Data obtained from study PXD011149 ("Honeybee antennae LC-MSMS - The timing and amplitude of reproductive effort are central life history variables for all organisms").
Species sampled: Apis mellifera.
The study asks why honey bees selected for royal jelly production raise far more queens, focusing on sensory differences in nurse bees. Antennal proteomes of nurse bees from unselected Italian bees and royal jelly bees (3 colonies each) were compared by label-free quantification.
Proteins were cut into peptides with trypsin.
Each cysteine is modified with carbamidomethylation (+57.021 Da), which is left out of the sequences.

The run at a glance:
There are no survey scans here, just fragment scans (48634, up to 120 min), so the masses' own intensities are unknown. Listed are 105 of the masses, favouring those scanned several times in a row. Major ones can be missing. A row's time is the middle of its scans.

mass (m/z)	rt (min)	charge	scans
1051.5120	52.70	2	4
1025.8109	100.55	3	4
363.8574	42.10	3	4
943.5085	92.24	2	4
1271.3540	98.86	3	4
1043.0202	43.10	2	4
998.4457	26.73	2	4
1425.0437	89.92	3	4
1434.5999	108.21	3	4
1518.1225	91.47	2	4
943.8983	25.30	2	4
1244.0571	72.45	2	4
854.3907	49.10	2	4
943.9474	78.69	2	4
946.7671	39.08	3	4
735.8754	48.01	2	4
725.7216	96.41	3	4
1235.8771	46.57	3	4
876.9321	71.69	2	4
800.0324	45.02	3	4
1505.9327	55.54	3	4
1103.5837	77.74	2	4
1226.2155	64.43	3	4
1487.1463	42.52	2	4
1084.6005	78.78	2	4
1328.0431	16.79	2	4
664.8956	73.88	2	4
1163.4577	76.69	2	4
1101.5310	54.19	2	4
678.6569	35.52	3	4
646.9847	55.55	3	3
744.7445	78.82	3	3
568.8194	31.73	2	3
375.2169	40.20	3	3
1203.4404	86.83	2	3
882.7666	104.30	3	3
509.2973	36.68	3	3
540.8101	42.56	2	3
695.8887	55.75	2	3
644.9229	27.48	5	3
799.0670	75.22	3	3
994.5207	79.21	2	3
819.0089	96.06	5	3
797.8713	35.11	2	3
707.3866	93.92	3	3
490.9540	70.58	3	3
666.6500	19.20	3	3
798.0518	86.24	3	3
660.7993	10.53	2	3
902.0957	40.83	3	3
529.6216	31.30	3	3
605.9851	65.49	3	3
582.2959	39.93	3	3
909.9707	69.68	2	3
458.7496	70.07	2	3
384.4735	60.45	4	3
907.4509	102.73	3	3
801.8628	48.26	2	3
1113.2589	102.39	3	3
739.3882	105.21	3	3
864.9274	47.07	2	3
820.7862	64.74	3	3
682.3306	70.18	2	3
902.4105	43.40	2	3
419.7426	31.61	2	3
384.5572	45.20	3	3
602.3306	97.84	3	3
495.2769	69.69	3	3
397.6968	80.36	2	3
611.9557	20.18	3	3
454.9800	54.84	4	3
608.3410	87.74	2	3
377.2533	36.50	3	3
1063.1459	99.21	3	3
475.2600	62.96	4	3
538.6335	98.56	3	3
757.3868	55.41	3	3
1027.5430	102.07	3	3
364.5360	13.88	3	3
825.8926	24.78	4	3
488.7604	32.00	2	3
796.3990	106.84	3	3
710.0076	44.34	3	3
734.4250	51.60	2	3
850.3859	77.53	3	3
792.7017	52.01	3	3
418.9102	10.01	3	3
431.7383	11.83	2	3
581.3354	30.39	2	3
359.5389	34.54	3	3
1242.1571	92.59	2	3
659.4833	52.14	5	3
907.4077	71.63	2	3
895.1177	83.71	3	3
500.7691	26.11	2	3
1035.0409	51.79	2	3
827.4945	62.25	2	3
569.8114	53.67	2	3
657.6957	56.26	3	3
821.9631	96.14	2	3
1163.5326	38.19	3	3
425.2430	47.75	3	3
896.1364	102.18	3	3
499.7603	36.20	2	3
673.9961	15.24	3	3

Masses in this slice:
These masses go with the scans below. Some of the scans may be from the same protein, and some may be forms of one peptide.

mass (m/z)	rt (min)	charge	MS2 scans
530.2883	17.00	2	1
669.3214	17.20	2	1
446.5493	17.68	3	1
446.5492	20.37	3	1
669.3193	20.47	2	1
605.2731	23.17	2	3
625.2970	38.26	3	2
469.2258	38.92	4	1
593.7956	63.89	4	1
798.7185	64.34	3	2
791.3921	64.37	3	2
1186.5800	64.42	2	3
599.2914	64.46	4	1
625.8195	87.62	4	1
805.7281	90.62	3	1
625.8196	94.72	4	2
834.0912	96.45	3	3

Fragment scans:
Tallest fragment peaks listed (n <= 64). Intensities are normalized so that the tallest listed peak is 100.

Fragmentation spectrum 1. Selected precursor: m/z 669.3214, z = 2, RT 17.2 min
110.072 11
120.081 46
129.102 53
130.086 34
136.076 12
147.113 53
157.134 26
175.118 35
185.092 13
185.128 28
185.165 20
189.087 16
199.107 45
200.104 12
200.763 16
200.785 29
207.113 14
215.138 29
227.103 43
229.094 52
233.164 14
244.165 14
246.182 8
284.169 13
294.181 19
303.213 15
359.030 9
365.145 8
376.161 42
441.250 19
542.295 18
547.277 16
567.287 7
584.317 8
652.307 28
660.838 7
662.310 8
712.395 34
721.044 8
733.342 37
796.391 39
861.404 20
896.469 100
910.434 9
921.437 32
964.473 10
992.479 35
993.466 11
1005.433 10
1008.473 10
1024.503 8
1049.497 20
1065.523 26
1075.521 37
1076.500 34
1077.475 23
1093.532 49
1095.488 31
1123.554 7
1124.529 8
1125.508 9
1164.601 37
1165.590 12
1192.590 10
Peaks accounted for: y1 147.113; y2 303.213; y4 547.277; y5 662.310; y6 733.342; y7 861.404; y8 1008.473; y1-H2O 129.102; y1-NH3 130.086; a2 215.138; F immonium 120.081
Leading candidate: ELSFQADEDRK 99%
Protein: Myosin heavy chain, muscle isoform X18 (LOC409843, A0A7M7MLV4)

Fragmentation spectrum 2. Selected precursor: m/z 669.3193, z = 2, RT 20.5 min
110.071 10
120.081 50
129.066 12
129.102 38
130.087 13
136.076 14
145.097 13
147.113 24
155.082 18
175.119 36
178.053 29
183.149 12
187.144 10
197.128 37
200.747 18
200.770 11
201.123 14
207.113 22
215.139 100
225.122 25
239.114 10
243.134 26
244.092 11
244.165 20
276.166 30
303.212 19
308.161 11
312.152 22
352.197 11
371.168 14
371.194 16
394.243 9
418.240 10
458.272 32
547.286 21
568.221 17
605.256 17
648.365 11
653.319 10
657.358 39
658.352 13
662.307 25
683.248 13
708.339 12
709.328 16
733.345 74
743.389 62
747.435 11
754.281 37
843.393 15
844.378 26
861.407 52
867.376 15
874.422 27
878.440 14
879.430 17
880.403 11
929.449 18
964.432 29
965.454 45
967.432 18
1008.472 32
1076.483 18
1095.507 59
Same precursor as scan 1, but 3 min later. Recurring here: that scan's y1, y2, y4, y5, y6, y7 and y8.
Peaks accounted for: y1 147.113; y2 303.212; y3 418.240; y4 547.286; y5 662.307; y6 733.345; y7 861.407; y8 1008.472; y9 1095.507; b2 243.134; y1-H2O 129.102; y1-NH3 130.087; y7-H2O 843.393; y7-NH3 844.378; b2-H2O 225.122; b3-H2O 312.152; a2 215.139; F immonium 120.081
Leading candidate: ELSFQADEDRK 99%
Protein: Myosin heavy chain, muscle isoform X18 (LOC409843, A0A7M7MLV4)

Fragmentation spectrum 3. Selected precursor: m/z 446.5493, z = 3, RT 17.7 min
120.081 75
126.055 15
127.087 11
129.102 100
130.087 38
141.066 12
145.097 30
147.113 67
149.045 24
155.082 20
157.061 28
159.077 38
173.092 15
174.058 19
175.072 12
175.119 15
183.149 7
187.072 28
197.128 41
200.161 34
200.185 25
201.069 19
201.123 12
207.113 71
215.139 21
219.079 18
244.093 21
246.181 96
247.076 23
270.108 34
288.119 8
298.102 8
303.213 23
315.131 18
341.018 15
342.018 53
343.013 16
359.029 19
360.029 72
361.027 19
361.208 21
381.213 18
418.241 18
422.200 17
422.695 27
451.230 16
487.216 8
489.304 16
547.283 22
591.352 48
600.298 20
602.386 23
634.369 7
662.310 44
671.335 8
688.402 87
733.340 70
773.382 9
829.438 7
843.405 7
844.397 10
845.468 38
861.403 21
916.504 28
Same neutral mass as scan 2, at another charge, but 3 min earlier. Shared peaks include scan 2's y1, y2, y3, y4, y5, y6 and y7.
Peaks accounted for: y1 147.113; y2 303.213; y3 418.241; y4 547.283; y5 662.310; y6 733.340; y7 861.403; y1-H2O 129.102; y1-NH3 130.087; y7-H2O++ 422.200; y7-NH3++ 422.695; a2 215.139; int(QAD) 315.131; F immonium 120.081
Leading candidate: ELSFQADEDRK 99%
Protein: Myosin heavy chain, muscle isoform X18 (LOC409843, A0A7M7MLV4)
Likely interfering peptide: MDATANELKDVK/3 at m/z 445.56, with y2 246.181; b2 247.076; y3 361.208; y4 489.304; y5 602.386; y7 845.468; y8 916.504

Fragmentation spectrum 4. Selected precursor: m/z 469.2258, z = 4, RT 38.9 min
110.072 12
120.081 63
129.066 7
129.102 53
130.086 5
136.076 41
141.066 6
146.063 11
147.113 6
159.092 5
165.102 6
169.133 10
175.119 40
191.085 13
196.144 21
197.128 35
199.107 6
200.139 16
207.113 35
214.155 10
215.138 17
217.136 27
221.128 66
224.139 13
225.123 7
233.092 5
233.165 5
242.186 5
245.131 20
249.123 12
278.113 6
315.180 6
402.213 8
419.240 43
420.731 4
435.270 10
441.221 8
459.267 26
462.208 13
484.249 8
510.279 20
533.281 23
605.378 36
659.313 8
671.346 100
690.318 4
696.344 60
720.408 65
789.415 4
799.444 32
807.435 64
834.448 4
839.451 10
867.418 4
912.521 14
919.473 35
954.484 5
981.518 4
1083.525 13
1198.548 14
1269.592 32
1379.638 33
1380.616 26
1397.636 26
Relative to scan 1, the neutral mass is about 536.25 Da heavier. Shifted by that mass: scan 1's y2 to 839.451 (y6 here), y4 to 1083.525 (y8 here), y5 to 1198.548 (y9 here), y6 to 1269.592 (y10 here), y7 to 1397.636 (y11 here).
Peaks accounted for: y1 175.119; y3 441.221; y6 839.451; y7 954.484; y8 1083.525; y9 1198.548; y10 1269.592; y11 1397.636; y11-H2O 1379.638; y11-NH3 1380.616; y11-H2O++ 690.318; b2-H2O 225.123; b6-NH3 659.313; a2 215.138; H immonium 110.072; F immonium 120.081
Leading candidate: ELSFQADEDRKNHER 99%
Protein: Myosin heavy chain, muscle isoform X18 (LOC409843, A0A7M7MLV4)

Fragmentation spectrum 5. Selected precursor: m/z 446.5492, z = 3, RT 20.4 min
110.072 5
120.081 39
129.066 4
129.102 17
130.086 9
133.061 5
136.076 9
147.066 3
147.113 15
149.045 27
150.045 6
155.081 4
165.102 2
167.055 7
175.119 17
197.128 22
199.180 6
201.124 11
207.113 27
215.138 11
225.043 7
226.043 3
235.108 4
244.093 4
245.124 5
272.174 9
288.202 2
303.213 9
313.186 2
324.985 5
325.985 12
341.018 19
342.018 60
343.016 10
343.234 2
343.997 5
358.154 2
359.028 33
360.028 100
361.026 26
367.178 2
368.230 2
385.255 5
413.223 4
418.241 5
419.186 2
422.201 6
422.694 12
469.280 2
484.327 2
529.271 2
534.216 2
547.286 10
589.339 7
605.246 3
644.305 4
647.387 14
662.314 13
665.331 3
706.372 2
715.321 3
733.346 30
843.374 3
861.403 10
The same precursor as scan 3, but 3 min later. Shared peaks include scan 3's y1, y2, y3, y4, y5, y6 and y7.
Peaks accounted for: y1 147.113; y2 303.213; y3 418.241; y4 547.286; y5 662.314; y6 733.346; y6++ 367.178; y7 861.403; y1-H2O 129.102; y1-NH3 130.086; y4-H2O 529.271; y5-H2O 644.305; y7-H2O++ 422.201; y7-NH3++ 422.694; a2 215.138; F immonium 120.081
Leading candidate: ELSFQADEDRK 99%
Protein: Myosin heavy chain, muscle isoform X18 (LOC409843, A0A7M7MLV4)

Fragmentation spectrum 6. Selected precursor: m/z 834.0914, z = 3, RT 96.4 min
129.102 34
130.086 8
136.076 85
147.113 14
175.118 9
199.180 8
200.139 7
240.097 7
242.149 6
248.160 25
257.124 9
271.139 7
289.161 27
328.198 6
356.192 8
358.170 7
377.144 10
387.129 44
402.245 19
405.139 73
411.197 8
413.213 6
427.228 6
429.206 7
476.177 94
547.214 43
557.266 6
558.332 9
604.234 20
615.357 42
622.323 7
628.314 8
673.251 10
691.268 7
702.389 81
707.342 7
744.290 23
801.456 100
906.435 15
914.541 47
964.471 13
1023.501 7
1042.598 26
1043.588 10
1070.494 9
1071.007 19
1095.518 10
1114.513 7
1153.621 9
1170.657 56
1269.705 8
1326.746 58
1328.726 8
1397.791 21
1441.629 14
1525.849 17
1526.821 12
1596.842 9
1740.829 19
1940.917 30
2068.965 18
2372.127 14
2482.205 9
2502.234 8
Peaks accounted for: y1 147.113; y2 248.160; y21 2372.127; b2 200.139; b3 328.198; b15 1740.829; b16++ 906.435; b17 1940.917; b18 2068.965; b19++ 1070.494; y1-H2O 129.102; y1-NH3 130.086
Leading candidate: KAQQELEEAEERADLAEQAITK 90%
Protein: Myosin heavy chain, muscle isoform X18 (LOC409843, A0A7M7MLV4)

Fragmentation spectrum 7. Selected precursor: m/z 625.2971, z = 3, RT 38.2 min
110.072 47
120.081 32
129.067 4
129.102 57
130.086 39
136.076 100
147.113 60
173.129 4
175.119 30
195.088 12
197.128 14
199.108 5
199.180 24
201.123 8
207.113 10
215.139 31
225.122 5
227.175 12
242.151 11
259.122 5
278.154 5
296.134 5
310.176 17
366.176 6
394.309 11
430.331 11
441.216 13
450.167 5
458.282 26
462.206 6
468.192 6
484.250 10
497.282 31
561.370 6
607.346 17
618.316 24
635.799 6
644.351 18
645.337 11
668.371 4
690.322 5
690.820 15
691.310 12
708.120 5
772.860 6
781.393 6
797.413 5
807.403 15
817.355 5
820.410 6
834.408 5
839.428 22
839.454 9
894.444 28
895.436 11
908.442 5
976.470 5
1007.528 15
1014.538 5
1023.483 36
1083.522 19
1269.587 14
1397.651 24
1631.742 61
The same neutral mass as scan 4, at another charge. Shared peaks include that scan's y1, y3, y6, y8, y10 and y11.
Peaks accounted for: y1 175.119; y3 441.216; y6 839.454; y8 1083.522; y10 1269.587; y11 1397.651; y12++ 772.860; y13 1631.742; y11-H2O++ 690.322; b2-H2O 225.122; a2 215.139; H immonium 110.072; F immonium 120.081
Leading candidate: ELSFQADEDRKNHER 99%
Protein: Myosin heavy chain, muscle isoform X18 (LOC409843, A0A7M7MLV4)

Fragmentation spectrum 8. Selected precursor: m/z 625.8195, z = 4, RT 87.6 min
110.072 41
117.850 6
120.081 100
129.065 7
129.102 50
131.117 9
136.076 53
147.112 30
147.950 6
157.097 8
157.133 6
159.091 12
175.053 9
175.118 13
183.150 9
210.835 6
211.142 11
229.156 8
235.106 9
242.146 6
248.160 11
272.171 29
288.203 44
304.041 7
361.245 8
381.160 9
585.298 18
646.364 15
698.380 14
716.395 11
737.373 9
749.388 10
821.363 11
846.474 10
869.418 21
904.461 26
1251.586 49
Peaks accounted for: y1 147.112; y2 248.160; y3 361.245; y13++ 737.373; b5 585.298; b6 698.380; y1-H2O 129.102
Leading candidate: KAQQELEEAEERADLAEQAITK 90%
Protein: Myosin heavy chain, muscle isoform X18 (LOC409843, A0A7M7MLV4)

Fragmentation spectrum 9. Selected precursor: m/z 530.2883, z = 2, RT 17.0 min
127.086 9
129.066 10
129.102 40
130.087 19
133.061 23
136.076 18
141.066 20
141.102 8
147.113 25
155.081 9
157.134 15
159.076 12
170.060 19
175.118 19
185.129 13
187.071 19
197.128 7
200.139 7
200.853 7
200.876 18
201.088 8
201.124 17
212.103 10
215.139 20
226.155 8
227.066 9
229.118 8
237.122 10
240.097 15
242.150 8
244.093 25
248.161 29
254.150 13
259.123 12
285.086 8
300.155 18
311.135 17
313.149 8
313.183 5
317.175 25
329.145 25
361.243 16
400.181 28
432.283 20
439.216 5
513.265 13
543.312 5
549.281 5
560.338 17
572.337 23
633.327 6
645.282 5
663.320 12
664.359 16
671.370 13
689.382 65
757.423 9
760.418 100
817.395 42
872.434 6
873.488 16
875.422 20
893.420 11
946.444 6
Relative to scan 8, this peptide measures about 1440.69 Da lighter. The peaks in common include scan 8's y1, y2 and y3.
Peaks accounted for: y1 147.113; y2 248.161; y3 361.243; y4 432.283; y5 560.338; y6 689.382; y7 760.418; b2 187.071; b3 300.155; y1-H2O 129.102; y1-NH3 130.087; y5-NH3 543.312; y6-H2O 671.370; a2 159.076; int(AEQ-H2O) 311.135; int(AEQ) 329.145; int(AEQA) 400.181
Leading candidate: ADLAEQAITK 99%
Protein: Myosin heavy chain, muscle isoform X18 (LOC409843, A0A7M7MLV4)

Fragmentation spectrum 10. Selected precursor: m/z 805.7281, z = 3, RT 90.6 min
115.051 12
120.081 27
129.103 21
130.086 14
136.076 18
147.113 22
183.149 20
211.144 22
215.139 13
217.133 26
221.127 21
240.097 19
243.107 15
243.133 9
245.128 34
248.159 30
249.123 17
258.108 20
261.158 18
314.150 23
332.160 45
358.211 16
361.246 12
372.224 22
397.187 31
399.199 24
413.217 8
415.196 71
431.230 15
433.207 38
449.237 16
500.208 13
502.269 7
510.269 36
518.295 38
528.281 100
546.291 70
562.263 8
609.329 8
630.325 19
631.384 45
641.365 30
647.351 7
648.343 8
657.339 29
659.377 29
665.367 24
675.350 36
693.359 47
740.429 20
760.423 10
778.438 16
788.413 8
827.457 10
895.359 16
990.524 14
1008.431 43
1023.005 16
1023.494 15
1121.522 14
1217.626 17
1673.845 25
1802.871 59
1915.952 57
Relative to scan 8, the neutral mass is about 85.09 Da lighter. Recurring here: scan 8's y1, y2 and y3. Shifted by that mass: that scan's b5 to 500.208 (b4 here).
Peaks accounted for: y1 147.113; y2 248.159; y3 361.246; y7 760.423; y15 1673.845; y16 1802.871; y17 1915.952; y18++ 1023.005; b1 115.051; b2 243.107; b4 500.208; y1-H2O 129.103; y1-NH3 130.086
Leading candidate: [+43.0058]-AQQELEEAEERADLAEQAITK 85%
Protein: Myosin heavy chain, muscle isoform X18 (LOC409843, A0A7M7MLV4)

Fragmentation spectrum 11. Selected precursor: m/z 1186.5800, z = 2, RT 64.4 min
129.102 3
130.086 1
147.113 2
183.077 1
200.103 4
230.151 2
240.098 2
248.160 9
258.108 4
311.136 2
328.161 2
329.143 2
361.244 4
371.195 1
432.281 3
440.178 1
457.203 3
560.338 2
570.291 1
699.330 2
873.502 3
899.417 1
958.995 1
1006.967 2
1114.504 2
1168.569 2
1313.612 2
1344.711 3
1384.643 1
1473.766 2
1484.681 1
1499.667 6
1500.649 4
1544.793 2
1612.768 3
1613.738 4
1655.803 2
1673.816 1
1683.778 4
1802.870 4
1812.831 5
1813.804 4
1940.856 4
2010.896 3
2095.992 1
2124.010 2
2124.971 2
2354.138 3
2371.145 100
Compared with scan 10, the neutral mass is about 43.02 Da lighter. Recurring here: scan 10's y1, y2, y3, y15 and y16. Moved by the same mass: scan 10's b4 to 457.203.
Peaks accounted for: y1 147.113; y2 248.160; y3 361.244; y4 432.281; y5 560.338; y8 873.502; y12 1344.711; y13 1473.766; y14 1544.793; y15 1673.816; y16 1802.870; b2 200.103; b3 328.161; b4 457.203; b5 570.291; b6 699.330; b8 899.417; b11 1313.612; b12 1384.643; b13 1499.667; b14 1612.768; b15 1683.778; b16 1812.831; b17 1940.856; b19 2124.971; y1-H2O 129.102; y1-NH3 130.086; y2-H2O 230.151; y15-H2O 1655.803; b2-NH3 183.077; b3-NH3 311.136; b4-NH3 440.178; int(AEQ) 329.143; int(QEL) 371.195
Leading candidate: AQQELEEAEERADLAEQAITK 99%
Protein: Myosin heavy chain, muscle isoform X18 (LOC409843, A0A7M7MLV4)

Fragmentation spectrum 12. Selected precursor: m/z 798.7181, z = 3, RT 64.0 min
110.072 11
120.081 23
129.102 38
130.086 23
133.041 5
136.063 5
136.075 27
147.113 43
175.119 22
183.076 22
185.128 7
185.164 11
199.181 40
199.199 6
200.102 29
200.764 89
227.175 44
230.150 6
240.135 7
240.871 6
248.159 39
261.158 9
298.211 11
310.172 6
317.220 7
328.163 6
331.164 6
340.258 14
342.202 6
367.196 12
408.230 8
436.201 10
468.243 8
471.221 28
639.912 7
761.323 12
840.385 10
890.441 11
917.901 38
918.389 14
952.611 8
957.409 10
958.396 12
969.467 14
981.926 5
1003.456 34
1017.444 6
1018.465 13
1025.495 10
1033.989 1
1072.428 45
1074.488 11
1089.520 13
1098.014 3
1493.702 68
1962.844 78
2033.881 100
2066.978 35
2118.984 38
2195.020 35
Peaks accounted for: y1 147.113; y2 248.159; y17++ 969.467; y18 2066.978; y18++ 1033.989; y19 2195.020; y19++ 1098.014; b2 200.102; b3 328.163; b13++ 761.323; b16++ 917.901; b17 1962.844; b17++ 981.926; b18 2033.881; b18++ 1017.444; y1-H2O 129.102; y1-NH3 130.086; y2-H2O 230.150; y18-NH3++ 1025.495; y19-NH3++ 1089.520; b2-NH3 183.076; int(LA) 185.128
Leading candidate: AQQELEEAEERADLAEQAITK plus a sodium ion in place of a proton (+21.982 Da), site not determined 40%
Protein: Myosin heavy chain, muscle isoform X18 (LOC409843, A0A7M7MLV4), if the peptide is right

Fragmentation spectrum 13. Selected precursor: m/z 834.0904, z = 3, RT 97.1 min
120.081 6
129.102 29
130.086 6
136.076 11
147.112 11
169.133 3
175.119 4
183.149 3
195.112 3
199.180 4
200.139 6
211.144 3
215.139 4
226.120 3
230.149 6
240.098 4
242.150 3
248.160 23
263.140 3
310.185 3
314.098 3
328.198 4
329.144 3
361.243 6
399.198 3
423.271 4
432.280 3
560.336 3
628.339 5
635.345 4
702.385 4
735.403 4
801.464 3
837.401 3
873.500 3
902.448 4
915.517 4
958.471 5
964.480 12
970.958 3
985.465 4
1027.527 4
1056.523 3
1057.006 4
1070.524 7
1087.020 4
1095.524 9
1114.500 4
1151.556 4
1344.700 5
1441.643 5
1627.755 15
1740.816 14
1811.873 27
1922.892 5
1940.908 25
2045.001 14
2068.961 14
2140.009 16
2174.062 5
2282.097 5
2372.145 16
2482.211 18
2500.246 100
The same neutral mass as scan 8, at another charge, but 10 min later. Recurring here: that scan's y1, y2 and y3.
Peaks accounted for: y1 147.112; y2 248.160; y3 361.243; y4 432.280; y5 560.336; y8 873.500; y12 1344.700; y17++ 958.471; y18 2045.001; y19++ 1087.020; y21 2372.145; b2 200.139; b3 328.198; b14 1627.755; b15 1740.816; b16 1811.873; b17 1940.908; b17++ 970.958; b18 2068.961; b19 2140.009; b19++ 1070.524; y1-H2O 129.102; y1-NH3 130.086; y2-H2O 230.149; b3-H2O 310.185; b17-H2O 1922.892; prec 2500.246; int(IT) 215.139; int(AEQ) 329.144
Leading candidate: KAQQELEEAEERADLAEQAITK 99%
Protein: Myosin heavy chain, muscle isoform X18 (LOC409843, A0A7M7MLV4)

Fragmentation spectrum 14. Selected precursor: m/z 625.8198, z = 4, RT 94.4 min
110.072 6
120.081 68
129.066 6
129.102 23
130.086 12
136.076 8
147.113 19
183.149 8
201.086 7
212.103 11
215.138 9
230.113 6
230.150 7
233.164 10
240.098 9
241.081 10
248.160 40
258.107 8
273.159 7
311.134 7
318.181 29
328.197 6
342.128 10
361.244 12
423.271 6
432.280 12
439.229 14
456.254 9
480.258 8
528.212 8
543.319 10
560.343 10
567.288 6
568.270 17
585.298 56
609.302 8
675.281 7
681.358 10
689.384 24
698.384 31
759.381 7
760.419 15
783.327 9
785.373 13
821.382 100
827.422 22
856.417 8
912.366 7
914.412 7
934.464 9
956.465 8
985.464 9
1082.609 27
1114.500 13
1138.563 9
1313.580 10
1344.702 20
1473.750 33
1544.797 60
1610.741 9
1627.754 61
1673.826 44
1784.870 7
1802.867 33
The same neutral mass as scan 13, at another charge, but 3 min earlier. Recurring here: scan 13's b3, b14, y1, y2, y3, y4, y5 and y12.
Peaks accounted for: y1 147.113; y2 248.160; y3 361.244; y4 432.280; y5 560.343; y6 689.384; y7 760.419; y12 1344.702; y13 1473.750; y14 1544.797; y15 1673.826; y16 1802.867; b3 328.197; b4 456.254; b5 585.298; b6 698.384; b7 827.422; b8 956.465; b14 1627.754; y1-H2O 129.102; y1-NH3 130.086; y2-H2O 230.150; y5-NH3 543.319; y16-H2O 1784.870; b4-NH3 439.229; b5-H2O 567.288; b5-NH3 568.270; b6-NH3 681.358; b14-NH3 1610.741; int(EA) 201.086; int(IT) 215.138; int(QE-CO) 230.113; int(QE-H2O) 240.098; int(QE) 258.107
Leading candidate: KAQQELEEAEERADLAEQAITK 99%
Protein: Myosin heavy chain, muscle isoform X18 (LOC409843, A0A7M7MLV4)
Likely interfering peptide: LGFIPDEWFK/2 at m/z 626.32, with b3 318.181; y3 480.258; y4 609.302; y6 821.382; y7 934.464

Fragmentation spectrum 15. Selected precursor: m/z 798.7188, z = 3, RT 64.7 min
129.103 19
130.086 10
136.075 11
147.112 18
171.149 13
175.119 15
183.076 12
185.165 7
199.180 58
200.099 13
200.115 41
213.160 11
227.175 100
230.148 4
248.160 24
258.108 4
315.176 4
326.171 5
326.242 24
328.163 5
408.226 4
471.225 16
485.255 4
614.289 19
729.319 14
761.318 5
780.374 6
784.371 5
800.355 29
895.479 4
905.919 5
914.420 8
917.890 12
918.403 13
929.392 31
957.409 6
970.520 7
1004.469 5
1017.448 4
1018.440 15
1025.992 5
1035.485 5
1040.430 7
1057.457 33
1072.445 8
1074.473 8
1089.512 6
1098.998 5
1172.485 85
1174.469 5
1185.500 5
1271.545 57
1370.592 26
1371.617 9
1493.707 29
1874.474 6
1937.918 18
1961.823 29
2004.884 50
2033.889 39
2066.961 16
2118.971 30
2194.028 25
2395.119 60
Peaks accounted for: y1 147.112; y2 248.160; y18 2066.961; b2 200.099; b3 328.163; b13++ 761.318; b16++ 917.890; b18 2033.889; b18++ 1017.448; y1-H2O 129.103; y1-NH3 130.086; y2-H2O 230.148; y9-H2O 970.520; y19-NH3++ 1089.512; b2-NH3 183.076
Leading candidate: AQQELEEAEERADLAEQAITK with a sodium ion in place of a proton (+21.982 Da) (unlocalised) 40%
Protein: Myosin heavy chain, muscle isoform X18 (LOC409843, A0A7M7MLV4), if the peptide is right

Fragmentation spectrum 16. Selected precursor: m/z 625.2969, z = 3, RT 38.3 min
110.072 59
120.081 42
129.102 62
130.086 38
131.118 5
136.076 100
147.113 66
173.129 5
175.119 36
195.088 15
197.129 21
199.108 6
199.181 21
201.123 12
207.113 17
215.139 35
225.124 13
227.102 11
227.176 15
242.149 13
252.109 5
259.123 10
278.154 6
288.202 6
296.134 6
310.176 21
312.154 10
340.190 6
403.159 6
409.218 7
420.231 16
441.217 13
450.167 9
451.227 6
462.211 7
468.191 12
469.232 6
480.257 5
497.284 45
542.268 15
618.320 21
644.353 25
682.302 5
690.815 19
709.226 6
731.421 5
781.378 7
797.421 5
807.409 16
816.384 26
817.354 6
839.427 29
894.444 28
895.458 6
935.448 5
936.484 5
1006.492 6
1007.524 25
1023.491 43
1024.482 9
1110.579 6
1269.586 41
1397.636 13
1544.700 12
Same precursor as scan 7 and at about the same time. Recurring here: that scan's y1, y3, y10 and y11.
Peaks accounted for: y1 175.119; y3 441.217; y6++ 420.231; y8++ 542.268; y10 1269.586; y11 1397.636; y12 1544.700; y13++ 816.384; y7-H2O 936.484; y7-NH3++ 469.232; y11-NH3++ 690.815; b2-H2O 225.124; b3-H2O 312.154; a2 215.139; H immonium 110.072; F immonium 120.081
Leading candidate: ELSFQADEDRKNHER 99%
Protein: Myosin heavy chain, muscle isoform X18 (LOC409843, A0A7M7MLV4)

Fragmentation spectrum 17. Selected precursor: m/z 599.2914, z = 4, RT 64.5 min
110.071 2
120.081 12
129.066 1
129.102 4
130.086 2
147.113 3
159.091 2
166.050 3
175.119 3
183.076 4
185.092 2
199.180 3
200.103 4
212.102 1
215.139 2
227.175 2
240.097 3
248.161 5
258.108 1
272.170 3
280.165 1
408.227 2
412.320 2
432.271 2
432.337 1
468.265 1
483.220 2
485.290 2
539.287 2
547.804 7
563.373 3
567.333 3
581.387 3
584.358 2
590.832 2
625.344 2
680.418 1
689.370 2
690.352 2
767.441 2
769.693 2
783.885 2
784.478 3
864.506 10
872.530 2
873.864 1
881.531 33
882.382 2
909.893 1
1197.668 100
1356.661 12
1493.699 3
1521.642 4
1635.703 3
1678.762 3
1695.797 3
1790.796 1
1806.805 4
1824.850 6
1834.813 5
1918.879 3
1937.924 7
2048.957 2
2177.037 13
Against scan 11, this peptide measures about 21.99 Da heavier. Recurring here: scan 11's b2, y1 and y2. Moved by the same mass: that scan's b13 to 1521.642, b16 to 1834.813, y15 to 1695.797, y16 to 1824.850.
Peaks accounted for: y1 147.113; y2 248.161; y6 689.370; y14++ 783.885; y15 1695.797; y16 1824.850; y17 1937.924; b2 200.103; b13 1521.642; b16 1834.813; y1-H2O 129.102; y1-NH3 130.086; y11-H2O 1197.668; y15-NH3 1678.762; y18-H2O 2048.957; y19-H2O 2177.037; b2-NH3 183.076; b8-NH3 882.382; a16 1806.805; int(IT) 215.139; int(QE-H2O) 240.097; int(QE) 258.108
Leading candidate: AQQELEEAEERADLAEQAITK with a sodium ion in place of a proton (+21.982 Da) (unlocalised) 90%
Protein: Myosin heavy chain, muscle isoform X18 (LOC409843, A0A7M7MLV4)

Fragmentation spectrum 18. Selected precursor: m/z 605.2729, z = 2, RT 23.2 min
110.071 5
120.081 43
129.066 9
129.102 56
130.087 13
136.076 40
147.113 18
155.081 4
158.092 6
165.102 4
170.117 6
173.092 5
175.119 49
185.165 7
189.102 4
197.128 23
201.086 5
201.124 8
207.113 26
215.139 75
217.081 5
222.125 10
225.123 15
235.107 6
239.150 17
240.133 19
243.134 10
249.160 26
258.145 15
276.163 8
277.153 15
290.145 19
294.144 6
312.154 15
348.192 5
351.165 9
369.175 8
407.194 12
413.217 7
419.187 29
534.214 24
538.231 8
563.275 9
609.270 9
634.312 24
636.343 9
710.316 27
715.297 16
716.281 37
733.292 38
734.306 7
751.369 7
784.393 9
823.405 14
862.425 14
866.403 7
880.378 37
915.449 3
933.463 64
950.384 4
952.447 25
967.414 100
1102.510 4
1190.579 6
Compared with scan 2, the neutral mass is about 128.09 Da lighter. Shared peaks include scan 2's b2. Shifted by that mass: that scan's y2 to 175.119 (y1 here), y3 to 290.145 (y2 here), y4 to 419.187 (y3 here), y5 to 534.214 (y4 here), y8 to 880.378 (y7 here).
Peaks accounted for: y1 175.119; y2 290.145; y3 419.187; y4 534.214; y7 880.378; y8 967.414; b2 243.134; y1-NH3 158.092; y6-H2O 715.297; y6-NH3 716.281; y8-NH3 950.384; b2-H2O 225.123; b3-H2O 312.154; a2 215.139; int(LS) 201.124; int(SF-CO) 207.113; int(SF) 235.107; int(LSF) 348.192; F immonium 120.081
Leading candidate: ELSFQADEDR 99%
Protein: Myosin heavy chain, muscle isoform X18 (LOC409843, A0A7M7MLV4)
Likely interfering peptide: QKELTAMMEK/2 at m/z 604.81, with y1 147.113; y3 407.194; y5 609.270; y6 710.316; y7 823.405; y8 952.447

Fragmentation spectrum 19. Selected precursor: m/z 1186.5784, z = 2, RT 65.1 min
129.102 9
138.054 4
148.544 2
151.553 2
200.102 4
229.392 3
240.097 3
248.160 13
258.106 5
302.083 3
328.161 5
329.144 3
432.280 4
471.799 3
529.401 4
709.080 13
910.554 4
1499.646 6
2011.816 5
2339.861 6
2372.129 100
Same precursor as scan 11. Shared peaks include scan 11's b2, b3, b13, y2 and y4.
Peaks accounted for: y2 248.160; y4 432.280; b2 200.102; b3 328.161; b13 1499.646; y1-H2O 129.102
Leading candidate: AQQELEEAEERADLAEQAITK 90%
Protein: Myosin heavy chain, muscle isoform X18 (LOC409843, A0A7M7MLV4)

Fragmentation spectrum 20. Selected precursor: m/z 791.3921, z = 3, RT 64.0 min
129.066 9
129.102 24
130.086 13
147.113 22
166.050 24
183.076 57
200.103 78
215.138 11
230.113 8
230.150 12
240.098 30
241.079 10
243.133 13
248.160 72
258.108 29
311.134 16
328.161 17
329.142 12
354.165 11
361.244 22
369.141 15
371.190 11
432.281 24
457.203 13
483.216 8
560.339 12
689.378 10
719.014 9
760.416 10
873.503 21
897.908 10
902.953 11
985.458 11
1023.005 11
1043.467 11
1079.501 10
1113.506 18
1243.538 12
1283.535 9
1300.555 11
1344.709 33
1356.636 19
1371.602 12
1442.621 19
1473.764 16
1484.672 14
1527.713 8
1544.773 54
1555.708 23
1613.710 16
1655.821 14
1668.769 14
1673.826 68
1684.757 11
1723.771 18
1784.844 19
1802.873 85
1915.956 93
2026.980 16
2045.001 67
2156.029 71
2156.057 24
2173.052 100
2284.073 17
Same neutral mass as scan 11, in a different charge state and at about the same time. Recurring here: scan 11's y3, y4, y5, y8, y12, y13, y15 and y16.
Peaks accounted for: y1 147.113; y2 248.160; y3 361.244; y4 432.281; y5 560.339; y6 689.378; y7 760.416; y8 873.503; y12 1344.709; y13 1473.764; y15 1673.826; y16 1802.873; y17 1915.956; y18 2045.001; y18++ 1023.005; y19 2173.052; b2 200.103; b3 328.161; b4 457.203; y1-H2O 129.102; y1-NH3 130.086; y2-H2O 230.150; y15-H2O 1655.821; y18-H2O 2026.980; y19-NH3 2156.029; y20-NH3 2284.073; b2-NH3 183.076; b3-NH3 311.134; b16-H2O++ 897.908; int(IT) 215.138; int(QE-CO) 230.113; int(QE-H2O) 240.098; int(EL) 243.133; int(QE) 258.108; int(QEL) 371.190
Leading candidate: AQQELEEAEERADLAEQAITK 99%
Protein: Myosin heavy chain, muscle isoform X18 (LOC409843, A0A7M7MLV4)

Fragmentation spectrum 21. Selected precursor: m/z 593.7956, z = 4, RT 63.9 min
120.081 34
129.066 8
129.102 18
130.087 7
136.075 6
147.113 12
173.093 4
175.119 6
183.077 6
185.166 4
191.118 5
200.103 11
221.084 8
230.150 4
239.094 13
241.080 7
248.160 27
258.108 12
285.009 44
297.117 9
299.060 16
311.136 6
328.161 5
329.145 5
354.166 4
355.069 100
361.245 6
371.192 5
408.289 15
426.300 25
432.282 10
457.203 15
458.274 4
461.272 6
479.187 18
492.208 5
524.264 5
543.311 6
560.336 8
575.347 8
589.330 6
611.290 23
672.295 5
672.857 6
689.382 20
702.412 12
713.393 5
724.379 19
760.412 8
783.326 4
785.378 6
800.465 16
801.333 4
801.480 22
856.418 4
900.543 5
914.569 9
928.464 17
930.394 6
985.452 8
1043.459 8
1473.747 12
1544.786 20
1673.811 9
Same neutral mass as scan 20, at another charge and at about the same time. Recurring here: scan 20's y2, y3, y4, y5, y6, y7, y13 and y15.
Peaks accounted for: y1 147.113; y2 248.160; y3 361.245; y4 432.282; y5 560.336; y6 689.382; y7 760.412; y12++ 672.857; y13 1473.747; y14 1544.786; y15 1673.811; b2 200.103; b3 328.161; b4 457.203; y1-H2O 129.102; y1-NH3 130.087; y2-H2O 230.150; y5-NH3 543.311; b2-NH3 183.077; b3-NH3 311.136; int(AEQ) 329.145; int(QEL) 371.192
Leading candidate: AQQELEEAEERADLAEQAITK 99%
Protein: Myosin heavy chain, muscle isoform X18 (LOC409843, A0A7M7MLV4)

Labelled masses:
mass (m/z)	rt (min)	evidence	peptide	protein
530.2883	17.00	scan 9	ADLAEQAITK	Myosin heavy chain, muscle isoform X18 (A0A7M7MLV4)
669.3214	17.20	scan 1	ELSFQADEDRK	Myosin heavy chain, muscle isoform X18 (A0A7M7MLV4)
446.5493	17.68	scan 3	ELSFQADEDRK	Myosin heavy chain, muscle isoform X18 (A0A7M7MLV4)
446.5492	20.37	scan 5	ELSFQADEDRK	Myosin heavy chain, muscle isoform X18 (A0A7M7MLV4)
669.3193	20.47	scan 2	ELSFQADEDRK	Myosin heavy chain, muscle isoform X18 (A0A7M7MLV4)
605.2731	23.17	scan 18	ELSFQADEDR	Myosin heavy chain, muscle isoform X18 (A0A7M7MLV4)
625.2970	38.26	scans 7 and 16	ELSFQADEDRKNHER	Myosin heavy chain, muscle isoform X18 (A0A7M7MLV4)
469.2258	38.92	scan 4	ELSFQADEDRKNHER	Myosin heavy chain, muscle isoform X18 (A0A7M7MLV4)
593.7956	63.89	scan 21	AQQELEEAEERADLAEQAITK	Myosin heavy chain, muscle isoform X18 (A0A7M7MLV4)
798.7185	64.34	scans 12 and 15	AQQELEEAEERADLAEQAITK plus a sodium ion in place of a proton (+21.982 Da), site not determined (only a guess)	Myosin heavy chain, muscle isoform X18 (A0A7M7MLV4), if the peptide is right
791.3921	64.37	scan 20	AQQELEEAEERADLAEQAITK	Myosin heavy chain, muscle isoform X18 (A0A7M7MLV4)
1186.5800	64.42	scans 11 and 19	AQQELEEAEERADLAEQAITK	Myosin heavy chain, muscle isoform X18 (A0A7M7MLV4)
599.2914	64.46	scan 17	AQQELEEAEERADLAEQAITK with a sodium ion in place of a proton (+21.982 Da); the site is not settled	Myosin heavy chain, muscle isoform X18 (A0A7M7MLV4)
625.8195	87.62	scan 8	KAQQELEEAEERADLAEQAITK	Myosin heavy chain, muscle isoform X18 (A0A7M7MLV4)
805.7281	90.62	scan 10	[+43.0058]-AQQELEEAEERADLAEQAITK	Myosin heavy chain, muscle isoform X18 (A0A7M7MLV4)
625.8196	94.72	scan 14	KAQQELEEAEERADLAEQAITK	Myosin heavy chain, muscle isoform X18 (A0A7M7MLV4)
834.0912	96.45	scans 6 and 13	KAQQELEEAEERADLAEQAITK	Myosin heavy chain, muscle isoform X18 (A0A7M7MLV4)

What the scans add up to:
- Scans 1, 2, 3, 4, 5, 6, 7, 8, 9, 10, 11, 13, 14, 16, 17, 18, 19, 20 and 21: 6 peptides of Myosin heavy chain, muscle isoform X18 (LOC409843, A0A7M7MLV4). These scans cover residues 1852-1866 and 1901-1922 of its 1966 residues. Scans 12 and 15 may belong here too.